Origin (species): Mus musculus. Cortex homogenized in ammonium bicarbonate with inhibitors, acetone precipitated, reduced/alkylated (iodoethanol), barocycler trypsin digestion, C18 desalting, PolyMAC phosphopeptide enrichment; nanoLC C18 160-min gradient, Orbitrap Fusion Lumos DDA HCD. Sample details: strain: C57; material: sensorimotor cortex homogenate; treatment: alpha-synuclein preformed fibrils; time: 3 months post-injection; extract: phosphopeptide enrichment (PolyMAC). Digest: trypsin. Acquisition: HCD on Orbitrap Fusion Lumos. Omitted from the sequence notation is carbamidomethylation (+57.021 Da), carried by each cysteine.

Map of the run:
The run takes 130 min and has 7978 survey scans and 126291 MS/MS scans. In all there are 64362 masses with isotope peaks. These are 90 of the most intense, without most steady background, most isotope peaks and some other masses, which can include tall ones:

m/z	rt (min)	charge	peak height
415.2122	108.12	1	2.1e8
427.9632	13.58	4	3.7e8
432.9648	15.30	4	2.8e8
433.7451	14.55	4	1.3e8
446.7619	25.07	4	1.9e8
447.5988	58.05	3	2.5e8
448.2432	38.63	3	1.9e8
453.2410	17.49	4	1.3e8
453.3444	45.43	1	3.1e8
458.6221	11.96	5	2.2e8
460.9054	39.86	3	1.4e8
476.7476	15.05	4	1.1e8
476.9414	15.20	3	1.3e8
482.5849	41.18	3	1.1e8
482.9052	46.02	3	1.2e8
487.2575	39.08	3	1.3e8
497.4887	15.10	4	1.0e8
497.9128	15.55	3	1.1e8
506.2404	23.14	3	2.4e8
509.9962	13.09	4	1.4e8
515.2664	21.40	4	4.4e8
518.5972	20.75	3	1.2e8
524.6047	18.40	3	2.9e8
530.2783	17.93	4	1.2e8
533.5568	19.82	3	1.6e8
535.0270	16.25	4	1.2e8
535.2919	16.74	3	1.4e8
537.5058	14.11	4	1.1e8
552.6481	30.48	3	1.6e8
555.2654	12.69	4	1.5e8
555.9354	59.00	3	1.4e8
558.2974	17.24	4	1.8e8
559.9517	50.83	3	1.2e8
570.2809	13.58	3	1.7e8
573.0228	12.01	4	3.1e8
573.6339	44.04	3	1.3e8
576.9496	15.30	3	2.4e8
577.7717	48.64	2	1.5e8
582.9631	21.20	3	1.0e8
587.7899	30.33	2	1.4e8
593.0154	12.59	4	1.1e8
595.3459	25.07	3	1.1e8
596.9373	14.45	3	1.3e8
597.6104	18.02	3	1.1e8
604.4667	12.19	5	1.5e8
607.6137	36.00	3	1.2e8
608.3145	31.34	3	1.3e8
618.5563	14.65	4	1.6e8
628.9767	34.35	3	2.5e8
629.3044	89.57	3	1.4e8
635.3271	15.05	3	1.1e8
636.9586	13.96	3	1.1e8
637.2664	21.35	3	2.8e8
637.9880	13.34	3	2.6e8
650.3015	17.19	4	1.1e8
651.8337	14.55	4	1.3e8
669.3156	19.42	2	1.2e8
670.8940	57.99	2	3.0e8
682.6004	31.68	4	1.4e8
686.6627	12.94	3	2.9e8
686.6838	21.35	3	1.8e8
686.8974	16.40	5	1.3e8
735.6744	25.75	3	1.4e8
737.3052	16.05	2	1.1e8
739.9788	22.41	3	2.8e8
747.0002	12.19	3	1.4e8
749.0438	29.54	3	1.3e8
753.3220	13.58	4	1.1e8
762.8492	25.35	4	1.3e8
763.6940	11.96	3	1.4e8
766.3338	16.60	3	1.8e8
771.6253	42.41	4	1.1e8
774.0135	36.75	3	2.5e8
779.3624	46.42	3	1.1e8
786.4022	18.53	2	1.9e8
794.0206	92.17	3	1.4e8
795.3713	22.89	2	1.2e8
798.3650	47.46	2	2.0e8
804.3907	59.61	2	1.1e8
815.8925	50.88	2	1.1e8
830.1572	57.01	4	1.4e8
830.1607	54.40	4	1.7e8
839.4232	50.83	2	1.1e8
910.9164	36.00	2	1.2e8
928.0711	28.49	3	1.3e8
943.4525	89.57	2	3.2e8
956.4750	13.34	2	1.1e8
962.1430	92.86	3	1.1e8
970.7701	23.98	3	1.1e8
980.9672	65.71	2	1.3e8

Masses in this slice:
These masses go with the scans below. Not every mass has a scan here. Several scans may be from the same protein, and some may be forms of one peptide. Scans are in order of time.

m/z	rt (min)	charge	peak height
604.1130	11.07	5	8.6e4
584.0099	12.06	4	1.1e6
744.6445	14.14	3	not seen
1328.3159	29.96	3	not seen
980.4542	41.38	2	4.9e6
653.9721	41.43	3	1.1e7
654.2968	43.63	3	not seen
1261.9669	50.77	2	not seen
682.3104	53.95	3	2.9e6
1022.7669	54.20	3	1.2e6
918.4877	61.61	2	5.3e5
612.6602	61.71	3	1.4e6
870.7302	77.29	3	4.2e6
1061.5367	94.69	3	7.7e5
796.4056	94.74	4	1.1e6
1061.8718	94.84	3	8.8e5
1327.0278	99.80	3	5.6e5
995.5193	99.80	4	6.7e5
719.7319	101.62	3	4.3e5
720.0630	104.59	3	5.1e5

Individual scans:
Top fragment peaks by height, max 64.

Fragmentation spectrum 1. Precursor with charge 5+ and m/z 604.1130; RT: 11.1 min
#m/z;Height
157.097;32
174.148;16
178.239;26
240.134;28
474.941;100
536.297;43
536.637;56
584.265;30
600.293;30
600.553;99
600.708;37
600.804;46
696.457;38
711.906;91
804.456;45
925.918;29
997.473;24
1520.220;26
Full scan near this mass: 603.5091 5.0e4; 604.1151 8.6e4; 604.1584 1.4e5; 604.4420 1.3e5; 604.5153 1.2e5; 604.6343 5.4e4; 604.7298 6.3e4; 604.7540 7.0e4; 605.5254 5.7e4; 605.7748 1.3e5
Identified fragments: none
Putative IDs: none found

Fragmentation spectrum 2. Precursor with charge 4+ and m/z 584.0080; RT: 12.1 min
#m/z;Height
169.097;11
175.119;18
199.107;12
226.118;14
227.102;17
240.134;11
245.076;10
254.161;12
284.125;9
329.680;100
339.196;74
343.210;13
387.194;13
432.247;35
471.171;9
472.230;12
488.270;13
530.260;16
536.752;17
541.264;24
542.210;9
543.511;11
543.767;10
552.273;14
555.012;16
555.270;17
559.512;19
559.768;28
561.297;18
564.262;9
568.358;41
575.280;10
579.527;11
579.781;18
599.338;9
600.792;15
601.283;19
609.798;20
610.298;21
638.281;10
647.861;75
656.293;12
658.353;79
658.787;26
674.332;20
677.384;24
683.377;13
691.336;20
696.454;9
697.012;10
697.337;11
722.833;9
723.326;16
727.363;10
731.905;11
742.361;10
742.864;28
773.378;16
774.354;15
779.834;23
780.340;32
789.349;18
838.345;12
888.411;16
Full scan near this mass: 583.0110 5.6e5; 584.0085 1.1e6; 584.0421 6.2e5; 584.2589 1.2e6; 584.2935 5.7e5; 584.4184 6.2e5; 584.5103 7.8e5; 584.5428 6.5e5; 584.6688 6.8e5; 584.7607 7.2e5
Identified fragments:
- PA internal, 169.097
- PE-CO internal, 199.107
- PE internal, 227.102
- ED internal, 245.076
- b2, 254.161
- y5 2+, 329.680
- b6-H3PO4 2+, 339.196
- y6 2+, 387.194
- b8 2+, 472.230
- b9 2+, 536.752
- PAEED internal, 542.210
- b10-H3PO4 2+, 552.273
- parent-H3PO4 4+, 559.512
- parent-H3PO4 4+ iso1, 559.768
- y4, 561.297
- b10 2+, 601.283
- b11-H3PO4 2+, 609.798
- b11-H3PO4 2+ iso1, 610.298
- y5, 658.353
- b11 2+, 658.787
- b6-H3PO4, 677.384
- y6, 773.378
- y13 2+, 779.834
- y13 2+ iso1, 780.340
- b14-H3PO4 2+, 789.349
- b14 2+, 838.345
- y7, 888.411
Putative IDs: {"RPRPST(ph)PAEEDEDDPEREK": 0.65, "RPRPS(ph)TPAEEDEDDPEREK": 0.30}
The peaks do not settle the modification site.
Protein: Histone-lysine N-methyltransferase SETD1A (Setd1a, E9PYH6)

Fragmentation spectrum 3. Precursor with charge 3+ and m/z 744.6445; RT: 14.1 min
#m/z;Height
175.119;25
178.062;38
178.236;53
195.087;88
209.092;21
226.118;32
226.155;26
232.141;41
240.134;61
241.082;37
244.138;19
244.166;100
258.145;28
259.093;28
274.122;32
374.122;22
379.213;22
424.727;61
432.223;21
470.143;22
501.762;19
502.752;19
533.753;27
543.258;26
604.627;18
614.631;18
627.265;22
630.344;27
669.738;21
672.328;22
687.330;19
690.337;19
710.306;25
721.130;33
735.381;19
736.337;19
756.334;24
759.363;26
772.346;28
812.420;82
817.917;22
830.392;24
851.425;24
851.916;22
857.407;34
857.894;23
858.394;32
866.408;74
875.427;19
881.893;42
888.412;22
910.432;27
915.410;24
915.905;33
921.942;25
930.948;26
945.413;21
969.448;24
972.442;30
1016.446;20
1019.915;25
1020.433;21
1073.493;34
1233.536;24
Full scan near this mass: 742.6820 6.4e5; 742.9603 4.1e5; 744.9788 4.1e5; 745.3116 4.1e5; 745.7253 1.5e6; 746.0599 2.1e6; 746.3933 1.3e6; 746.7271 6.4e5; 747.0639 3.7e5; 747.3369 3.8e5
Identified fragments:
- y1, 175.119
- b3 2+, 178.062
- b2, 195.087
- GLS-H2O internal, 240.134
- GLS internal, 258.145
- b4, 470.143
- y14-NH3 2+, 756.334
- y8, 812.420
- y16 2+, 881.893
- y9, 972.442
- y10, 1073.493
- y11, 1233.536
Putative IDs: {"GHCDPHTGHCTCPPGLSGER": 0.90}
Protein: Laminin subunit alpha-5 (Lama5, Q61001)

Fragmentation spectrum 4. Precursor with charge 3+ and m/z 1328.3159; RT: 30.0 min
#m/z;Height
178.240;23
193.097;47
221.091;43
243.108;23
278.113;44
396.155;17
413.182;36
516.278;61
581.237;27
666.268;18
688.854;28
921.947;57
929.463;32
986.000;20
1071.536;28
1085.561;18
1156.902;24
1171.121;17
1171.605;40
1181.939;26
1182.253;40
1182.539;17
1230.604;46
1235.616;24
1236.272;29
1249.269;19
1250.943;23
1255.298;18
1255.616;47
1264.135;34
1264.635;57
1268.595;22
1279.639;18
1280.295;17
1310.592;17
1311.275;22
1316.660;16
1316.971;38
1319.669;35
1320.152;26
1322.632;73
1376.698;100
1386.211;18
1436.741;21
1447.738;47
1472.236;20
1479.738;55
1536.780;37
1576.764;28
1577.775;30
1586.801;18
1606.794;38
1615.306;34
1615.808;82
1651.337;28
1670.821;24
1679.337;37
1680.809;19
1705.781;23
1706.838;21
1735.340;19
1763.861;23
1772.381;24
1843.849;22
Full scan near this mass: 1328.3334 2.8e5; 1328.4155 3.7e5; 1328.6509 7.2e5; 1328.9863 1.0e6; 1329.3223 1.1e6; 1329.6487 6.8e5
Identified fragments:
- a2, 193.097
- b2, 221.091
- GQG internal, 243.108
- b3, 278.113
- y5, 516.278
- y13 2+, 688.854
- y9, 929.463
- y18 2+, 986.000
- y10, 1085.561
- y22 2+, 1171.121
- y23 2+, 1235.616
- y24-NH3 2+, 1255.616
- y24 2+, 1264.135
- y24 2+ iso1, 1264.635
- b25 2+, 1268.595
- y12, 1279.639
- y25-NH3 2+, 1319.669
- parent-NH3 3+, 1322.632
- y13, 1376.698
- y14, 1447.738
- y28 2+, 1479.738
- y15, 1576.764
- y30-H2O 2+, 1577.775
- y30 2+, 1586.801
- y31-NH3 2+, 1606.794
- y31 2+, 1615.306
- y31 2+ iso1, 1615.808
- y33-NH3 2+, 1670.821
- y33 2+, 1679.337
Putative IDs: {"GYGYGQGAGTLSTDKGESLGIKHEEAPGHRPTTNPNASK": 0.90}
Protein: Cysteine and glycine-rich protein 1 (Csrp1, P97315)

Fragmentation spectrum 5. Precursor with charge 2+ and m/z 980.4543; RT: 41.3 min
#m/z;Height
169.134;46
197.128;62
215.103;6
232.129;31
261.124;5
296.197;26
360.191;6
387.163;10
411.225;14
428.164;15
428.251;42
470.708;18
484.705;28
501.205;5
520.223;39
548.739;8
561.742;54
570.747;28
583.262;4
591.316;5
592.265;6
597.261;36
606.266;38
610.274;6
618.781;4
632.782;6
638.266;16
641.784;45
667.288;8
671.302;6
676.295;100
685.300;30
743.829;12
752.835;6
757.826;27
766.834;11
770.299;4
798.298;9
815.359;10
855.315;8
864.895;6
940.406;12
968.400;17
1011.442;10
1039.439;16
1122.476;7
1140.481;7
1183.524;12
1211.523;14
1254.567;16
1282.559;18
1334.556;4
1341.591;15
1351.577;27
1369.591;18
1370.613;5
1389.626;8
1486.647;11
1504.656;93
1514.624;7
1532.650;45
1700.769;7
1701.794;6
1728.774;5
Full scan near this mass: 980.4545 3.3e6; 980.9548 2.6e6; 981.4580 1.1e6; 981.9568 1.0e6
Identified fragments:
- PV-CO internal, 169.134
- PV internal, 197.128
- y2-NH3, 215.103
- y2, 232.129
- YP internal, 261.124
- PVV internal, 296.197
- YPV internal, 360.191
- b3, 387.163
- y4-NH3, 411.225
- y4, 428.251
- b4, 501.205
- b9 2+, 520.223
- b10-H2O 2+, 561.742
- b10 2+, 570.747
- y5, 591.316
- b11-H2O 2+, 597.261
- b11 2+, 606.266
- a5, 610.274
- b12-H2O 2+, 632.782
- b5, 638.266
- b12 2+, 641.784
- b13-H2O 2+, 676.295
- b13 2+, 685.300
- b14-H2O 2+, 757.826
- b14 2+, 766.834
- a6, 770.299
- b6, 798.298
- b15 2+, 815.359
- b7, 855.315
- b16 2+, 864.895
- a8, 940.406
- b8, 968.400
- a9, 1011.442
- b9, 1039.439
- b10-H2O, 1122.476
- b10, 1140.481
- a11, 1183.524
- b11, 1211.523
- a12, 1254.567
- b12, 1282.559
- a13, 1341.591
- b13-H2O, 1351.577
- b13, 1369.591
- a14, 1504.656
- b14, 1532.650
- b16, 1728.774
Putative IDs: {"DRDNHCGLATAASYPVVN": 0.99}
Protein: Procathepsin L (Ctsl, P06797)

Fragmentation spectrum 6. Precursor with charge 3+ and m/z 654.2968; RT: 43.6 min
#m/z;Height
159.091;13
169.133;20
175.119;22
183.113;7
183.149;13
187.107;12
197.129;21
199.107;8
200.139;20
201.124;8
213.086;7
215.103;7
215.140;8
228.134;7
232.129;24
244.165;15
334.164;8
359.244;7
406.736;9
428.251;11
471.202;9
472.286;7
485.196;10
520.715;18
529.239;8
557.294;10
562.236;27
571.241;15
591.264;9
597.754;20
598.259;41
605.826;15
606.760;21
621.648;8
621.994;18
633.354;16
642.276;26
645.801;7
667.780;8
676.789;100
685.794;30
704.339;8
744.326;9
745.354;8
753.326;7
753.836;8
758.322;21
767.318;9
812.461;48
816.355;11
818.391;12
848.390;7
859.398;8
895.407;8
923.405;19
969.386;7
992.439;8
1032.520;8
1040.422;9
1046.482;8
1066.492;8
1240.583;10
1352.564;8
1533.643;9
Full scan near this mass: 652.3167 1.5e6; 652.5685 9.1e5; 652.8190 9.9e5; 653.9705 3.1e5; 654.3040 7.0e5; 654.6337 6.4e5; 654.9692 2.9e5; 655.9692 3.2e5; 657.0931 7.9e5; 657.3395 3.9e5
Compared with scan 5, the neutral mass is about 0.97 Da heavier. Shared peaks include that scan's y2 and y4. Moved by the same mass, divided by the ion's charge: scan 5's b8 to 969.386, b9 to 1040.422, b9 2+ to 520.715, b10 2+ to 571.241, b11 2+ to 606.760.
Identified fragments:
- PV-CO internal, 169.133
- PV internal, 197.129
- y2-NH3, 215.103
- y2, 232.129
- y4, 428.251
- b8 2+, 485.196
- b9 2+, 520.715
- b10-H2O 2+, 562.236
- b10 2+, 571.241
- b11-H2O 2+, 597.754
- b11 2+, 606.760
- b12 2+, 642.276
- b13-H2O 2+, 676.789
- b13 2+, 685.794
- b14-H2O 2+, 758.322
- b14 2+, 767.318
- b8, 969.386
- b9, 1040.422
- b13-H2O, 1352.564
- b14, 1533.643
Putative IDs: {"DRDN(deam)HCGLATAASYPVVN": 0.80}
Protein: Procathepsin L (Ctsl, P06797), if the peptide is right

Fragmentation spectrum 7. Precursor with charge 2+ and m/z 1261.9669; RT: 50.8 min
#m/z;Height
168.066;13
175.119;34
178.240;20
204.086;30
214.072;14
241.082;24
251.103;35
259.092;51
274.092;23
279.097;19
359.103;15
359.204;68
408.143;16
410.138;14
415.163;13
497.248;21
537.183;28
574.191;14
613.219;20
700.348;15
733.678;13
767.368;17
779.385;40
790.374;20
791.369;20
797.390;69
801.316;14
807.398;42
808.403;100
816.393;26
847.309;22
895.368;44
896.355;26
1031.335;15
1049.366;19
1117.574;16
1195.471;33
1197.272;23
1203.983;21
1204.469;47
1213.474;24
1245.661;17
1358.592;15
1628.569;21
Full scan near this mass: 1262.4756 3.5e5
Identified fragments:
- y1, 175.119
- b3-H2O, 359.103
- y3, 359.204
- y8-H3PO4, 797.390
- b7, 847.309
- y8, 895.368
- b9, 1049.366
- y10-NH3, 1195.471
Putative IDs: {"ECSEFGHSDTCWMPGQSS(ph)PSR via the M+1 peak": 0.85, "ECSEFGHSDTCWMPGQS(ph)SPSR via the M+1 peak": 0.05}
The peaks do not settle the modification site.
Protein: Protocadherin 1 (Pcdh1, F7BJK1)

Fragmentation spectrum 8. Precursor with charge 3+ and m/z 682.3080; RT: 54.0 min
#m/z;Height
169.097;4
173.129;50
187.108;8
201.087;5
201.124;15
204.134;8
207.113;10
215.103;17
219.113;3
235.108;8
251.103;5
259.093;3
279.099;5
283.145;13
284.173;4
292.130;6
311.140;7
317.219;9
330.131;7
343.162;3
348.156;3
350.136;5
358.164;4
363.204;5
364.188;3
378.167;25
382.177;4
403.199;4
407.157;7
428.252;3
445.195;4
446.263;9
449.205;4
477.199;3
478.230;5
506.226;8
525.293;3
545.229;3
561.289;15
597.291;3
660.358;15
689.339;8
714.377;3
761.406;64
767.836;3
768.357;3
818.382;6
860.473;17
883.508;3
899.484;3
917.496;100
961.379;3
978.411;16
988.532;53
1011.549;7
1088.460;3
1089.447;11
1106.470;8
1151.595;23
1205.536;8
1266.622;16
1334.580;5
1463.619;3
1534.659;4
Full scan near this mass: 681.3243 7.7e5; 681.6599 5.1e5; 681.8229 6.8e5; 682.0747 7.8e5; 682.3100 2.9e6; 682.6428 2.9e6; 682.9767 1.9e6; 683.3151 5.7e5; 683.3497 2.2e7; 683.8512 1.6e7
Identified fragments:
- a2, 173.129
- b2, 201.124
- y2, 284.173
- AEE internal, 330.131
- FAE internal, 348.156
- EEV internal, 358.164
- b3, 364.188
- YFA internal, 382.177
- FAEE internal, 477.199
- y9-NH3 2+, 545.229
- y6, 689.339
- y13 2+, 767.836
- y7, 818.382
- y8-NH3, 961.379
- y8, 978.411
- y9-H2O, 1088.460
- y9-NH3, 1089.447
- y9, 1106.470
- y10, 1205.536
- y11, 1334.580
- y12, 1463.619
- y13, 1534.659
Putative IDs: {"TVYFAEEVQCEGNSFHK": 0.99}
Protein: Cysteine and glycine-rich protein 1 (Csrp1, P97315)

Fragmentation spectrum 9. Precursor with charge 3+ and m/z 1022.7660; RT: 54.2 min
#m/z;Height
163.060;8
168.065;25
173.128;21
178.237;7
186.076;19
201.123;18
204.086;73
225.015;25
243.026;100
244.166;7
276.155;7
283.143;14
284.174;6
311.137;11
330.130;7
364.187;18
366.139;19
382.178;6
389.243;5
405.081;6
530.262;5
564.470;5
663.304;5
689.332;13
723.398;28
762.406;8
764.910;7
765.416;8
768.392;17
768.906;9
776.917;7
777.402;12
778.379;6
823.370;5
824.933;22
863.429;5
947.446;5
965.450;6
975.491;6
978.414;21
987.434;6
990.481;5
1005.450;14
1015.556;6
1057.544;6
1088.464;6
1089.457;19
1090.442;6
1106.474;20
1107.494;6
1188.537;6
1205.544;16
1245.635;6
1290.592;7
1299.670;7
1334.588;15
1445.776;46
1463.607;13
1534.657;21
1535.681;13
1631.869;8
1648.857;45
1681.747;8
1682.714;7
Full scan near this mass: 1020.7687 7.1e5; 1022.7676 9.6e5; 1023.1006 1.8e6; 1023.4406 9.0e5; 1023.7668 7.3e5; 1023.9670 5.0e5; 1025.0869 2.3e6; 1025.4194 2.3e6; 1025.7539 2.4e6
Identified fragments:
- y2, 284.174
- y6, 689.332
- y8, 978.414
- y9-H2O, 1088.464
- y9-NH3, 1089.457
- y9, 1106.474
- y10-NH3, 1188.537
- y10, 1205.544
- y11, 1334.588
- y12, 1463.607
- y13, 1534.657
- y14, 1681.747
Putative IDs: {"KCGVCQKT(ph)VY(ph)FAEEVQCEGNSFHK via the M+1 peak": 0.85}
Protein: Cysteine and glycine-rich protein 1 (Csrp1, P97315)

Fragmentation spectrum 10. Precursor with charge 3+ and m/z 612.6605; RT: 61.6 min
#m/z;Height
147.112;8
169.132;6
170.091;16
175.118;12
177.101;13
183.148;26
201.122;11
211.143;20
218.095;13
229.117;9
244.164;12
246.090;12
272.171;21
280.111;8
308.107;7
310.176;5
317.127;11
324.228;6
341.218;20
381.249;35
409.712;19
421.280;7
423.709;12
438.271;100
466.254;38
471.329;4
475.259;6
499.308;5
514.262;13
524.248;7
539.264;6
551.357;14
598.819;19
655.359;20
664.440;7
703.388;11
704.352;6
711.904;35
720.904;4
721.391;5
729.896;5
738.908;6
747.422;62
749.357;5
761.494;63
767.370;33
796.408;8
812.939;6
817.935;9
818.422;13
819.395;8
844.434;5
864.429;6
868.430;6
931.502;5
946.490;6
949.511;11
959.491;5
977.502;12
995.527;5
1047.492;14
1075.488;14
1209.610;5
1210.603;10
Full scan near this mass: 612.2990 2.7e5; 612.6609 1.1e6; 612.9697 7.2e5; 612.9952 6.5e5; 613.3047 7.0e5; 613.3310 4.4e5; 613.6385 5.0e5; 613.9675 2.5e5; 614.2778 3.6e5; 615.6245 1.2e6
Identified fragments:
- y1, 147.112
- a2, 201.122
- b2, 229.117
- y2, 244.164
- IPL internal, 324.228
- y3, 341.218
- y7 2+, 381.249
- PIPL internal, 421.280
- y4, 438.271
- b4, 514.262
- y5, 551.357
- y6, 664.440
- y7, 761.494
- b7-H3PO4, 767.370
- b8-H3PO4, 864.429
- b9-H3PO4, 977.502
- a9, 1047.492
- b9, 1075.488
Putative IDs: {"LDERPSS(ph)PIPLLPPPK": 0.80, "LDERPS(ph)SPIPLLPPPK": 0.15}
The peaks do not settle the modification site.
Protein: Histone-lysine N-methyltransferase SETD1A (Setd1a, E9PYH6)

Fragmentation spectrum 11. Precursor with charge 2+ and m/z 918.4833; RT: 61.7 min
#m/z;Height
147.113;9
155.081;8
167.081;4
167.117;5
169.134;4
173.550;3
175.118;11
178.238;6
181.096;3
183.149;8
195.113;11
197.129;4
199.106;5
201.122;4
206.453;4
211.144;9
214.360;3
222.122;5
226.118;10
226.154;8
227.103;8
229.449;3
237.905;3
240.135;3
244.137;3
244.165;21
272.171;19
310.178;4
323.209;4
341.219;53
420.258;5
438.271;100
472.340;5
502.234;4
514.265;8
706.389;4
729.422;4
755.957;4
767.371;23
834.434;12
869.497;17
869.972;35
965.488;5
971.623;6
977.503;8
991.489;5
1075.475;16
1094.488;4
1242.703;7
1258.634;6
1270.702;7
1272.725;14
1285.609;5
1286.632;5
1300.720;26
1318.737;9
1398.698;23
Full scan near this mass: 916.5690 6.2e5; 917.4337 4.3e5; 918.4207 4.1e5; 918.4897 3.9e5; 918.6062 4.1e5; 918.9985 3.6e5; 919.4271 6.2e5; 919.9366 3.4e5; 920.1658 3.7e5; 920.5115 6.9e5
Identified fragments:
- y1, 147.113
- PP-CO internal, 167.117
- PI-CO internal, 183.149
- PP internal, 195.113
- a2, 201.122
- PI internal, 211.144
- y2-H2O, 226.154
- y2, 244.165
- y3-H2O, 323.209
- y3, 341.219
- y4-H2O, 420.258
- y4, 438.271
- b4, 514.265
- b7-H3PO4, 767.371
- parent-H3PO4 2+, 869.497
- y9, 971.623
- b9-H3PO4, 977.503
- b9, 1075.475
- b11, 1285.609
- b12-H3PO4, 1300.720
- b12, 1398.698
Putative IDs: {"LDERPSS(ph)PIPLLPPPK": 0.75, "LDERPS(ph)SPIPLLPPPK": 0.15}
The peaks do not settle the modification site.
Protein: Histone-lysine N-methyltransferase SETD1A (Setd1a, E9PYH6)

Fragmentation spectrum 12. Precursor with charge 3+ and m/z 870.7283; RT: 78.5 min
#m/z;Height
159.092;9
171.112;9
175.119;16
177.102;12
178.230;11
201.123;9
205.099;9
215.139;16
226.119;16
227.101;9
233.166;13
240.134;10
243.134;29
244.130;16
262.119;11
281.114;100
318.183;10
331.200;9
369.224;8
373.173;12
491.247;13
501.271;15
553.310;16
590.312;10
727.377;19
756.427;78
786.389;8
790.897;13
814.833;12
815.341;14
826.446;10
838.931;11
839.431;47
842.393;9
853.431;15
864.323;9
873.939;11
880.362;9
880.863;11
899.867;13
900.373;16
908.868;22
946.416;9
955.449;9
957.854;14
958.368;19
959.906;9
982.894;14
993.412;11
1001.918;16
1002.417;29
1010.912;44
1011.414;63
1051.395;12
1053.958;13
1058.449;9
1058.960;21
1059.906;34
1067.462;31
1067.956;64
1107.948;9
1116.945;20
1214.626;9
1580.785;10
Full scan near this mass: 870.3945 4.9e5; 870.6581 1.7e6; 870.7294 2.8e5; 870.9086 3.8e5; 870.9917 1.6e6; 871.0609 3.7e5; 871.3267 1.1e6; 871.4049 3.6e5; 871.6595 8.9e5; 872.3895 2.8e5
Identified fragments: none
Putative IDs: no peptide assigned

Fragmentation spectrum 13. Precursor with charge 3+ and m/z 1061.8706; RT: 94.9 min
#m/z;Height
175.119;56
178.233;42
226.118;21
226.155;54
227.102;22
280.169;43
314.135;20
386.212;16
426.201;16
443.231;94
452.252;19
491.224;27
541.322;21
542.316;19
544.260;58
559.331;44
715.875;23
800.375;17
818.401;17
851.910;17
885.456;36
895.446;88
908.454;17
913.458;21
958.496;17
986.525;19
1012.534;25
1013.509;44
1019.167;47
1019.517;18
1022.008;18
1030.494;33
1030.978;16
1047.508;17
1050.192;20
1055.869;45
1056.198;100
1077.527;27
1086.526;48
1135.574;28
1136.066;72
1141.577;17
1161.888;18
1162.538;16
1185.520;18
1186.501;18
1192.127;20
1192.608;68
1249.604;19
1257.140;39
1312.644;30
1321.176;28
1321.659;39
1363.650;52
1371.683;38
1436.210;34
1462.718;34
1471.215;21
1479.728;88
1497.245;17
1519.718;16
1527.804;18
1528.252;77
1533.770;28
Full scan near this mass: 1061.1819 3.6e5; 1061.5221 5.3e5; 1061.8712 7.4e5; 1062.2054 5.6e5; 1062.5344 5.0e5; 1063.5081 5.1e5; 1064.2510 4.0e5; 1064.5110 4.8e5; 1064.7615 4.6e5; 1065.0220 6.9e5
Identified fragments:
- y1, 175.119
- b2, 226.155
- y4 2+, 280.169
- PSE internal, 314.135
- y6 2+, 386.212
- y7 2+, 443.231
- y4-H2O, 541.322
- y9 2+, 544.260
- y4, 559.331
- b7, 800.375
- y15 2+, 851.910
- y7, 885.456
- b8-H2O, 895.446
- y16 2+, 908.454
- b8, 913.458
- b9, 1012.534
- y18-NH3 2+, 1013.509
- y27 3+, 1019.167
- y18 2+, 1022.008
- parent-H2O 3+, 1055.869
- parent-NH3 3+, 1056.198
- y19-H2O 2+, 1077.527
- y19 2+, 1086.526
- y20 2+, 1136.066
- b10, 1141.577
- y10-NH3, 1185.520
- y21 2+, 1192.608
- y22 2+, 1257.140
- y23-NH3 2+, 1312.644
- y23 2+, 1321.176
- y24 2+, 1371.683
- y25 2+, 1436.210
- y26-NH3 2+, 1471.215
- y26 2+, 1479.728
- y27-NH3 2+, 1519.718
- y27 2+, 1528.252
Putative IDs: {"KPSETQELVQ(deam)QVLSLATQDSDNPDLRDR": 0.98}
Protein: AP-2 complex subunit beta (Ap2b1, Q9DBG3)

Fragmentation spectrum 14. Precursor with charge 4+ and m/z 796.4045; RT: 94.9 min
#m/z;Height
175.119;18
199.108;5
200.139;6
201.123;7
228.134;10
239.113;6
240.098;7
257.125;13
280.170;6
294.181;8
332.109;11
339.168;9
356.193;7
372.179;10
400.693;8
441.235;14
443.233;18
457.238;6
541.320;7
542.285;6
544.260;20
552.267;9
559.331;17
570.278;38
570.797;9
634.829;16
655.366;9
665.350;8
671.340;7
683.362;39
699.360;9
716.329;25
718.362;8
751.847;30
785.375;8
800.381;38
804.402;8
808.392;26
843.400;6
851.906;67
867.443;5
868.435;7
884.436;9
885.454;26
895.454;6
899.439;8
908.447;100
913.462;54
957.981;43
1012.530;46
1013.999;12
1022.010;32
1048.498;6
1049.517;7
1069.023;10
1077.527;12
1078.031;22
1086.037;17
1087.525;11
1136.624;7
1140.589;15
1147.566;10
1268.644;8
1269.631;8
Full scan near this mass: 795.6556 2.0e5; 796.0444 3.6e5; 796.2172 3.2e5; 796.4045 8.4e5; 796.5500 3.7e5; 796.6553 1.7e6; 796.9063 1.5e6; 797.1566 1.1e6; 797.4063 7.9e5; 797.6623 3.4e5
Compared with scan 13, this peptide measures about 1.00 Da lighter. The peaks in common include scan 13's y4, y4 2+, y7, y7 2+, y9 2+, y15 2+, y16 2+ and y18 2+. Moved by the same mass, divided by the ion's charge: scan 13's b10 to 1140.589, y19 2+ to 1086.037.
Identified fragments:
- y1, 175.119
- VQ-CO internal, 200.139
- LS internal, 201.123
- VQ internal, 228.134
- QQ internal, 257.125
- y4 2+, 280.170
- VQQ internal, 356.193
- b7 2+, 400.693
- y7 2+, 443.233
- b8 2+, 457.238
- y4-H2O, 541.320
- y9 2+, 544.260
- y4, 559.331
- b10 2+, 570.797
- b11 2+, 634.829
- b6, 671.340
- y12 2+, 716.329
- y25 4+, 718.362
- y13 2+, 751.847
- b7, 800.381
- y14 2+, 808.392
- y15-NH3 2+, 843.400
- y15 2+, 851.906
- y7-H2O, 867.443
- y7-NH3, 868.435
- y7, 885.454
- b8-H2O, 895.454
- y16-H2O 2+, 899.439
- y16 2+, 908.447
- b8, 913.462
- y17 2+, 957.981
- b9, 1012.530
- y18 2+, 1022.010
- y19-NH3 2+, 1077.527
- y19-NH3 2+ iso1, 1078.031
- y19 2+, 1086.037
- y9, 1087.525
- b10, 1140.589
- b11, 1268.644
Putative IDs: {"KPSETQELVQQVLSLATQDSDNPDLRDR": 0.99}
Protein: AP-2 complex subunit beta (Ap2b1, Q9DBG3)

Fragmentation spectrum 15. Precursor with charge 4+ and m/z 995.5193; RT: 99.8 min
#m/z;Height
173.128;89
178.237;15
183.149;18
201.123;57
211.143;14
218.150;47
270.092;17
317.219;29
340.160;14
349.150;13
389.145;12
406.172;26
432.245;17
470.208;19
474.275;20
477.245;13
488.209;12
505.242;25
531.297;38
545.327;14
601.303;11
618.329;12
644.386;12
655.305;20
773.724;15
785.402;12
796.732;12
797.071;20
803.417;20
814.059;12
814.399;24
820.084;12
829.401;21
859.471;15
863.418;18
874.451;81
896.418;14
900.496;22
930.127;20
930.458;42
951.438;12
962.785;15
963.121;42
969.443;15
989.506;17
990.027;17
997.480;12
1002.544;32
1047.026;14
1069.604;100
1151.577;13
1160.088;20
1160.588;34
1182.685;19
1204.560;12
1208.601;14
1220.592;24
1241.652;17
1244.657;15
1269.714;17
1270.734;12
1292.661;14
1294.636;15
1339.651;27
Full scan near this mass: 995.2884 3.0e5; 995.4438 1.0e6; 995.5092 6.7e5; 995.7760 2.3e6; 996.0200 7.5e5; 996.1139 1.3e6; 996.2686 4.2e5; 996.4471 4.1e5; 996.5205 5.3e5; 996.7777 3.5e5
Identified fragments:
- PNQ internal, 340.160
- b3, 349.150
- b4-NH3, 389.145
- b4, 406.172
- y4, 474.275
- a5, 477.245
- b5-NH3, 488.209
- b5, 505.242
- y5, 531.297
- b6-NH3, 601.303
- b6, 618.329
- y6, 644.386
- PNQSID internal, 655.305
- y8, 859.471
- y10, 1069.604
- y11, 1182.685
- y12, 1269.714
Putative IDs: {"NSFGVIPST(ph)PLAIHTPLMPNQSIDVSLPLNTLGPVMK": 0.40, "NSFGVIPSTPLAIHT(ph)PLMPNQSIDVSLPLNTLGPVMK": 0.25, "NSFGVIPS(ph)TPLAIHTPLMPNQSIDVSLPLNTLGPVMK": 0.20, "NSFGVIPSTPLAIHTPLMPNQS(ph)IDVSLPLNTLGPVMK": 0.05}
The peaks do not settle the modification site.
Protein: AP-2 complex subunit beta (Ap2b1, Q9DBG3)

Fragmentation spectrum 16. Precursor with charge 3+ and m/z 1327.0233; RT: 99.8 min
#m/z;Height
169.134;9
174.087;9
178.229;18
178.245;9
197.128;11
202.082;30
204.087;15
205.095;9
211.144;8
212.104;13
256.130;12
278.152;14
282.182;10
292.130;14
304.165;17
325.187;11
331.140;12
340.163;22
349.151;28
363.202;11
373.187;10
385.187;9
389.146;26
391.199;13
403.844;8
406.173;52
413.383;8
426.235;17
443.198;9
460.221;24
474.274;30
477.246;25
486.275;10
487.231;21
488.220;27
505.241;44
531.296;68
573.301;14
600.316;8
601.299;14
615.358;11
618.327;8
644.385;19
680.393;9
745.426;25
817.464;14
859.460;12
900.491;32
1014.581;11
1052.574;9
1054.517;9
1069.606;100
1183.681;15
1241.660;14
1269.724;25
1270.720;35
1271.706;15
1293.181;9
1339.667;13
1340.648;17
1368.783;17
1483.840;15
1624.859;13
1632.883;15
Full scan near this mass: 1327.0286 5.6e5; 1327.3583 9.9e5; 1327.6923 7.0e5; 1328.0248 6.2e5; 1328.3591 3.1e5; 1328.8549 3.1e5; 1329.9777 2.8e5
Identified fragments:
- PV-CO internal, 169.134
- a2, 174.087
- PV internal, 197.128
- b2, 202.082
- FG internal, 205.095
- IP internal, 211.144
- PN internal, 212.104
- y2, 278.152
- PLA internal, 282.182
- SFG internal, 292.130
- FGV internal, 304.165
- PLN internal, 325.187
- b3-H2O, 331.140
- PNQ internal, 340.163
- b3, 349.151
- b4-NH3, 389.146
- SFGV internal, 391.199
- b4, 406.173
- PLNT internal, 426.235
- y4, 474.274
- a5, 477.246
- b5-H2O, 487.231
- b5-NH3, 488.220
- b5, 505.241
- y5, 531.296
- b6-H2O, 600.316
- b6-NH3, 601.299
- b6, 618.327
- y6, 644.385
- y7, 745.426
- y8, 859.460
- y10-NH3, 1052.574
- y10, 1069.606
- y12, 1269.724
- y12 iso1, 1270.720
- y13, 1368.783
Putative IDs: {"NSFGVIPSTPLAIHT(ph)PLMPNQSIDVSLPLNTLGPVMK": 0.30, "NSFGVIPST(ph)PLAIHTPLMPNQSIDVSLPLNTLGPVMK": 0.25, "NSFGVIPSTPLAIHTPLMPNQS(ph)IDVSLPLNTLGPVMK": 0.25, "NSFGVIPS(ph)TPLAIHTPLMPNQSIDVSLPLNTLGPVMK": 0.10}
The peaks do not settle the modification site.
Protein: AP-2 complex subunit beta (Ap2b1, Q9DBG3)

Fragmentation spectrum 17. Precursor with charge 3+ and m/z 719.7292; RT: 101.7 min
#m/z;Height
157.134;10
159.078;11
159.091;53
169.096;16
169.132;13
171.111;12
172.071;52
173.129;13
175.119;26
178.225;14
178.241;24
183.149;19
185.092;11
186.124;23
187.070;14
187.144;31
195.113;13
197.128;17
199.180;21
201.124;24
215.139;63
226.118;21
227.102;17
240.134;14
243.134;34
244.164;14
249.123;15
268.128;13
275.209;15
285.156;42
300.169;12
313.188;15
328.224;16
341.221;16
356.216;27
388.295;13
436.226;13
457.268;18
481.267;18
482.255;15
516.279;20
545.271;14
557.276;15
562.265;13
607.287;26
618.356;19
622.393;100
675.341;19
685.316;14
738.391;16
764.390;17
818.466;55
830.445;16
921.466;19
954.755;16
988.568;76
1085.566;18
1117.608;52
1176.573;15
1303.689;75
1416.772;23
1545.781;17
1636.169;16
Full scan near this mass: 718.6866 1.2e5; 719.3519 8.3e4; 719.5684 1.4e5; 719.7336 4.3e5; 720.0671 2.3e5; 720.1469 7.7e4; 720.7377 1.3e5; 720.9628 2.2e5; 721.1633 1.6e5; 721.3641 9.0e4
Identified fragments:
- W immonium, 159.091
- b2, 172.071
- b3-NH3, 268.128
- y2, 275.209
- b3, 285.156
- LTL internal, 328.224
- LIE internal, 356.216
- y3, 388.295
- y8-H2O 2+, 457.268
- b5-NH3, 482.255
- y5, 618.356
- y7, 818.466
- y9, 988.568
- y10, 1117.608
- y11, 1303.689
- y12, 1416.772
Putative IDs: {"NGLTLIELWEGLTVDDIKK": 0.90}
Protein: Succinyl-CoA:3-ketoacid coenzyme A transferase 1, mitochondrial (Oxct1, Q9D0K2)

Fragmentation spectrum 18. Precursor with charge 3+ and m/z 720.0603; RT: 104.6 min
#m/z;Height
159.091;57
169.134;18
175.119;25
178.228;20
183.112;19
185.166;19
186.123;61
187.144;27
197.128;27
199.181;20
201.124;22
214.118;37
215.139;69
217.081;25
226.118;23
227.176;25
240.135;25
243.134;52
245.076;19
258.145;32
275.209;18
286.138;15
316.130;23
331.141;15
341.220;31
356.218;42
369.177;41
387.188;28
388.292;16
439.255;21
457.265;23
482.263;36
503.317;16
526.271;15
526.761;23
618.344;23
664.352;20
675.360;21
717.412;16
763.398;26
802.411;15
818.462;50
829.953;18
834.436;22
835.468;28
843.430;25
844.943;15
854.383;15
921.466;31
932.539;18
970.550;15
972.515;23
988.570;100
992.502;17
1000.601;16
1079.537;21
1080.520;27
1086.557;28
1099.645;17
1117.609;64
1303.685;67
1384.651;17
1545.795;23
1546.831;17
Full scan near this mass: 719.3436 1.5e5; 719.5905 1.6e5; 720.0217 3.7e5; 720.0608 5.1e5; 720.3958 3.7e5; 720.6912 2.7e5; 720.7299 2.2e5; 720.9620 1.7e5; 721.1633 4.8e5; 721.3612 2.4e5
Against scan 17, this peptide measures about 0.99 Da heavier. Recurring here: scan 17's y2, y3, y5, y7, y9, y10 and y11.
Identified fragments:
- W immonium, 159.091
- a3, 258.145
- y2, 275.209
- b3, 286.138
- LIE internal, 356.218
- b4-H2O, 369.177
- b4, 387.188
- y3, 388.292
- y8-H2O 2+, 457.265
- b5-H2O, 482.263
- y4, 503.317
- y5, 618.344
- y6, 717.412
- y7, 818.462
- y14 2+, 829.953
- y9-H2O, 970.550
- y9, 988.570
- y10, 1117.609
- y11, 1303.685
- y13, 1545.795
Putative IDs: {"N(deam)GLTLIELWEGLTVDDIKK": 0.95}
Protein: Succinyl-CoA:3-ketoacid coenzyme A transferase 1, mitochondrial (Oxct1, Q9D0K2)

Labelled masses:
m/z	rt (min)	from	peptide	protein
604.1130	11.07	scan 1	unassigned	-
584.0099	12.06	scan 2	RPRPST(ph)PAEEDEDDPEREK (site uncertain)	Setd1a
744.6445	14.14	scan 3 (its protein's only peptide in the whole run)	GHCDPHTGHCTCPPGLSGER	Lama5 (rests on one peptide)
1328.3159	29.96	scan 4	GYGYGQGAGTLSTDKGESLGIKHEEAPGHRPTTNPNASK	Csrp1
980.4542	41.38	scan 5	DRDNHCGLATAASYPVVN	Ctsl
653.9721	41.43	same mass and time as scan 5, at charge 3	DRDNHCGLATAASYPVVN	Ctsl
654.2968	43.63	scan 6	DRDN(deam)HCGLATAASYPVVN (uncertain)	Ctsl, if the peptide is right
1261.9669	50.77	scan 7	ECSEFGHSDTCWMPGQSS(ph)PSR via the M+1 peak (site uncertain)	Pcdh1
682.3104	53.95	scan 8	TVYFAEEVQCEGNSFHK	Csrp1
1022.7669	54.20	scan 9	KCGVCQKT(ph)VY(ph)FAEEVQCEGNSFHK via the M+1 peak	Csrp1
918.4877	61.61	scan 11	LDERPSS(ph)PIPLLPPPK (site uncertain)	Setd1a
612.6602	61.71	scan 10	LDERPSS(ph)PIPLLPPPK (site uncertain)	Setd1a
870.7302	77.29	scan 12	unassigned	-
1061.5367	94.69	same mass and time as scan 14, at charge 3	KPSETQELVQQVLSLATQDSDNPDLRDR	Ap2b1
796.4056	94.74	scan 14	KPSETQELVQQVLSLATQDSDNPDLRDR	Ap2b1
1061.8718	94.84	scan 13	KPSETQELVQ(deam)QVLSLATQDSDNPDLRDR	Ap2b1
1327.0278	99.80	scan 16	NSFGVIPSTPLAIHT(ph)PLMPNQSIDVSLPLNTLGPVMK (site uncertain)	Ap2b1
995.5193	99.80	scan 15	NSFGVIPST(ph)PLAIHTPLMPNQSIDVSLPLNTLGPVMK (site uncertain)	Ap2b1
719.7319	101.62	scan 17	NGLTLIELWEGLTVDDIKK	Oxct1
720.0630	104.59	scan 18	N(deam)GLTLIELWEGLTVDDIKK	Oxct1

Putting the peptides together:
- Scans 2, 10 and 11: 2 peptides of Histone-lysine N-methyltransferase SETD1A (Setd1a, E9PYH6). These scans cover residues 926-944 and 1154-1169 of its 1716 residues.
- Scans 4, 8 and 9: 3 peptides of Cysteine and glycine-rich protein 1 (Csrp1, P97315). These scans cover residues 9-32 and 70-108 of its 193 residues.
- Scans 13, 14, 15 and 16: 2 peptides of AP-2 complex subunit beta (Ap2b1, Q9DBG3). These scans cover residues 495-522 and 760-796 of its 937 residues.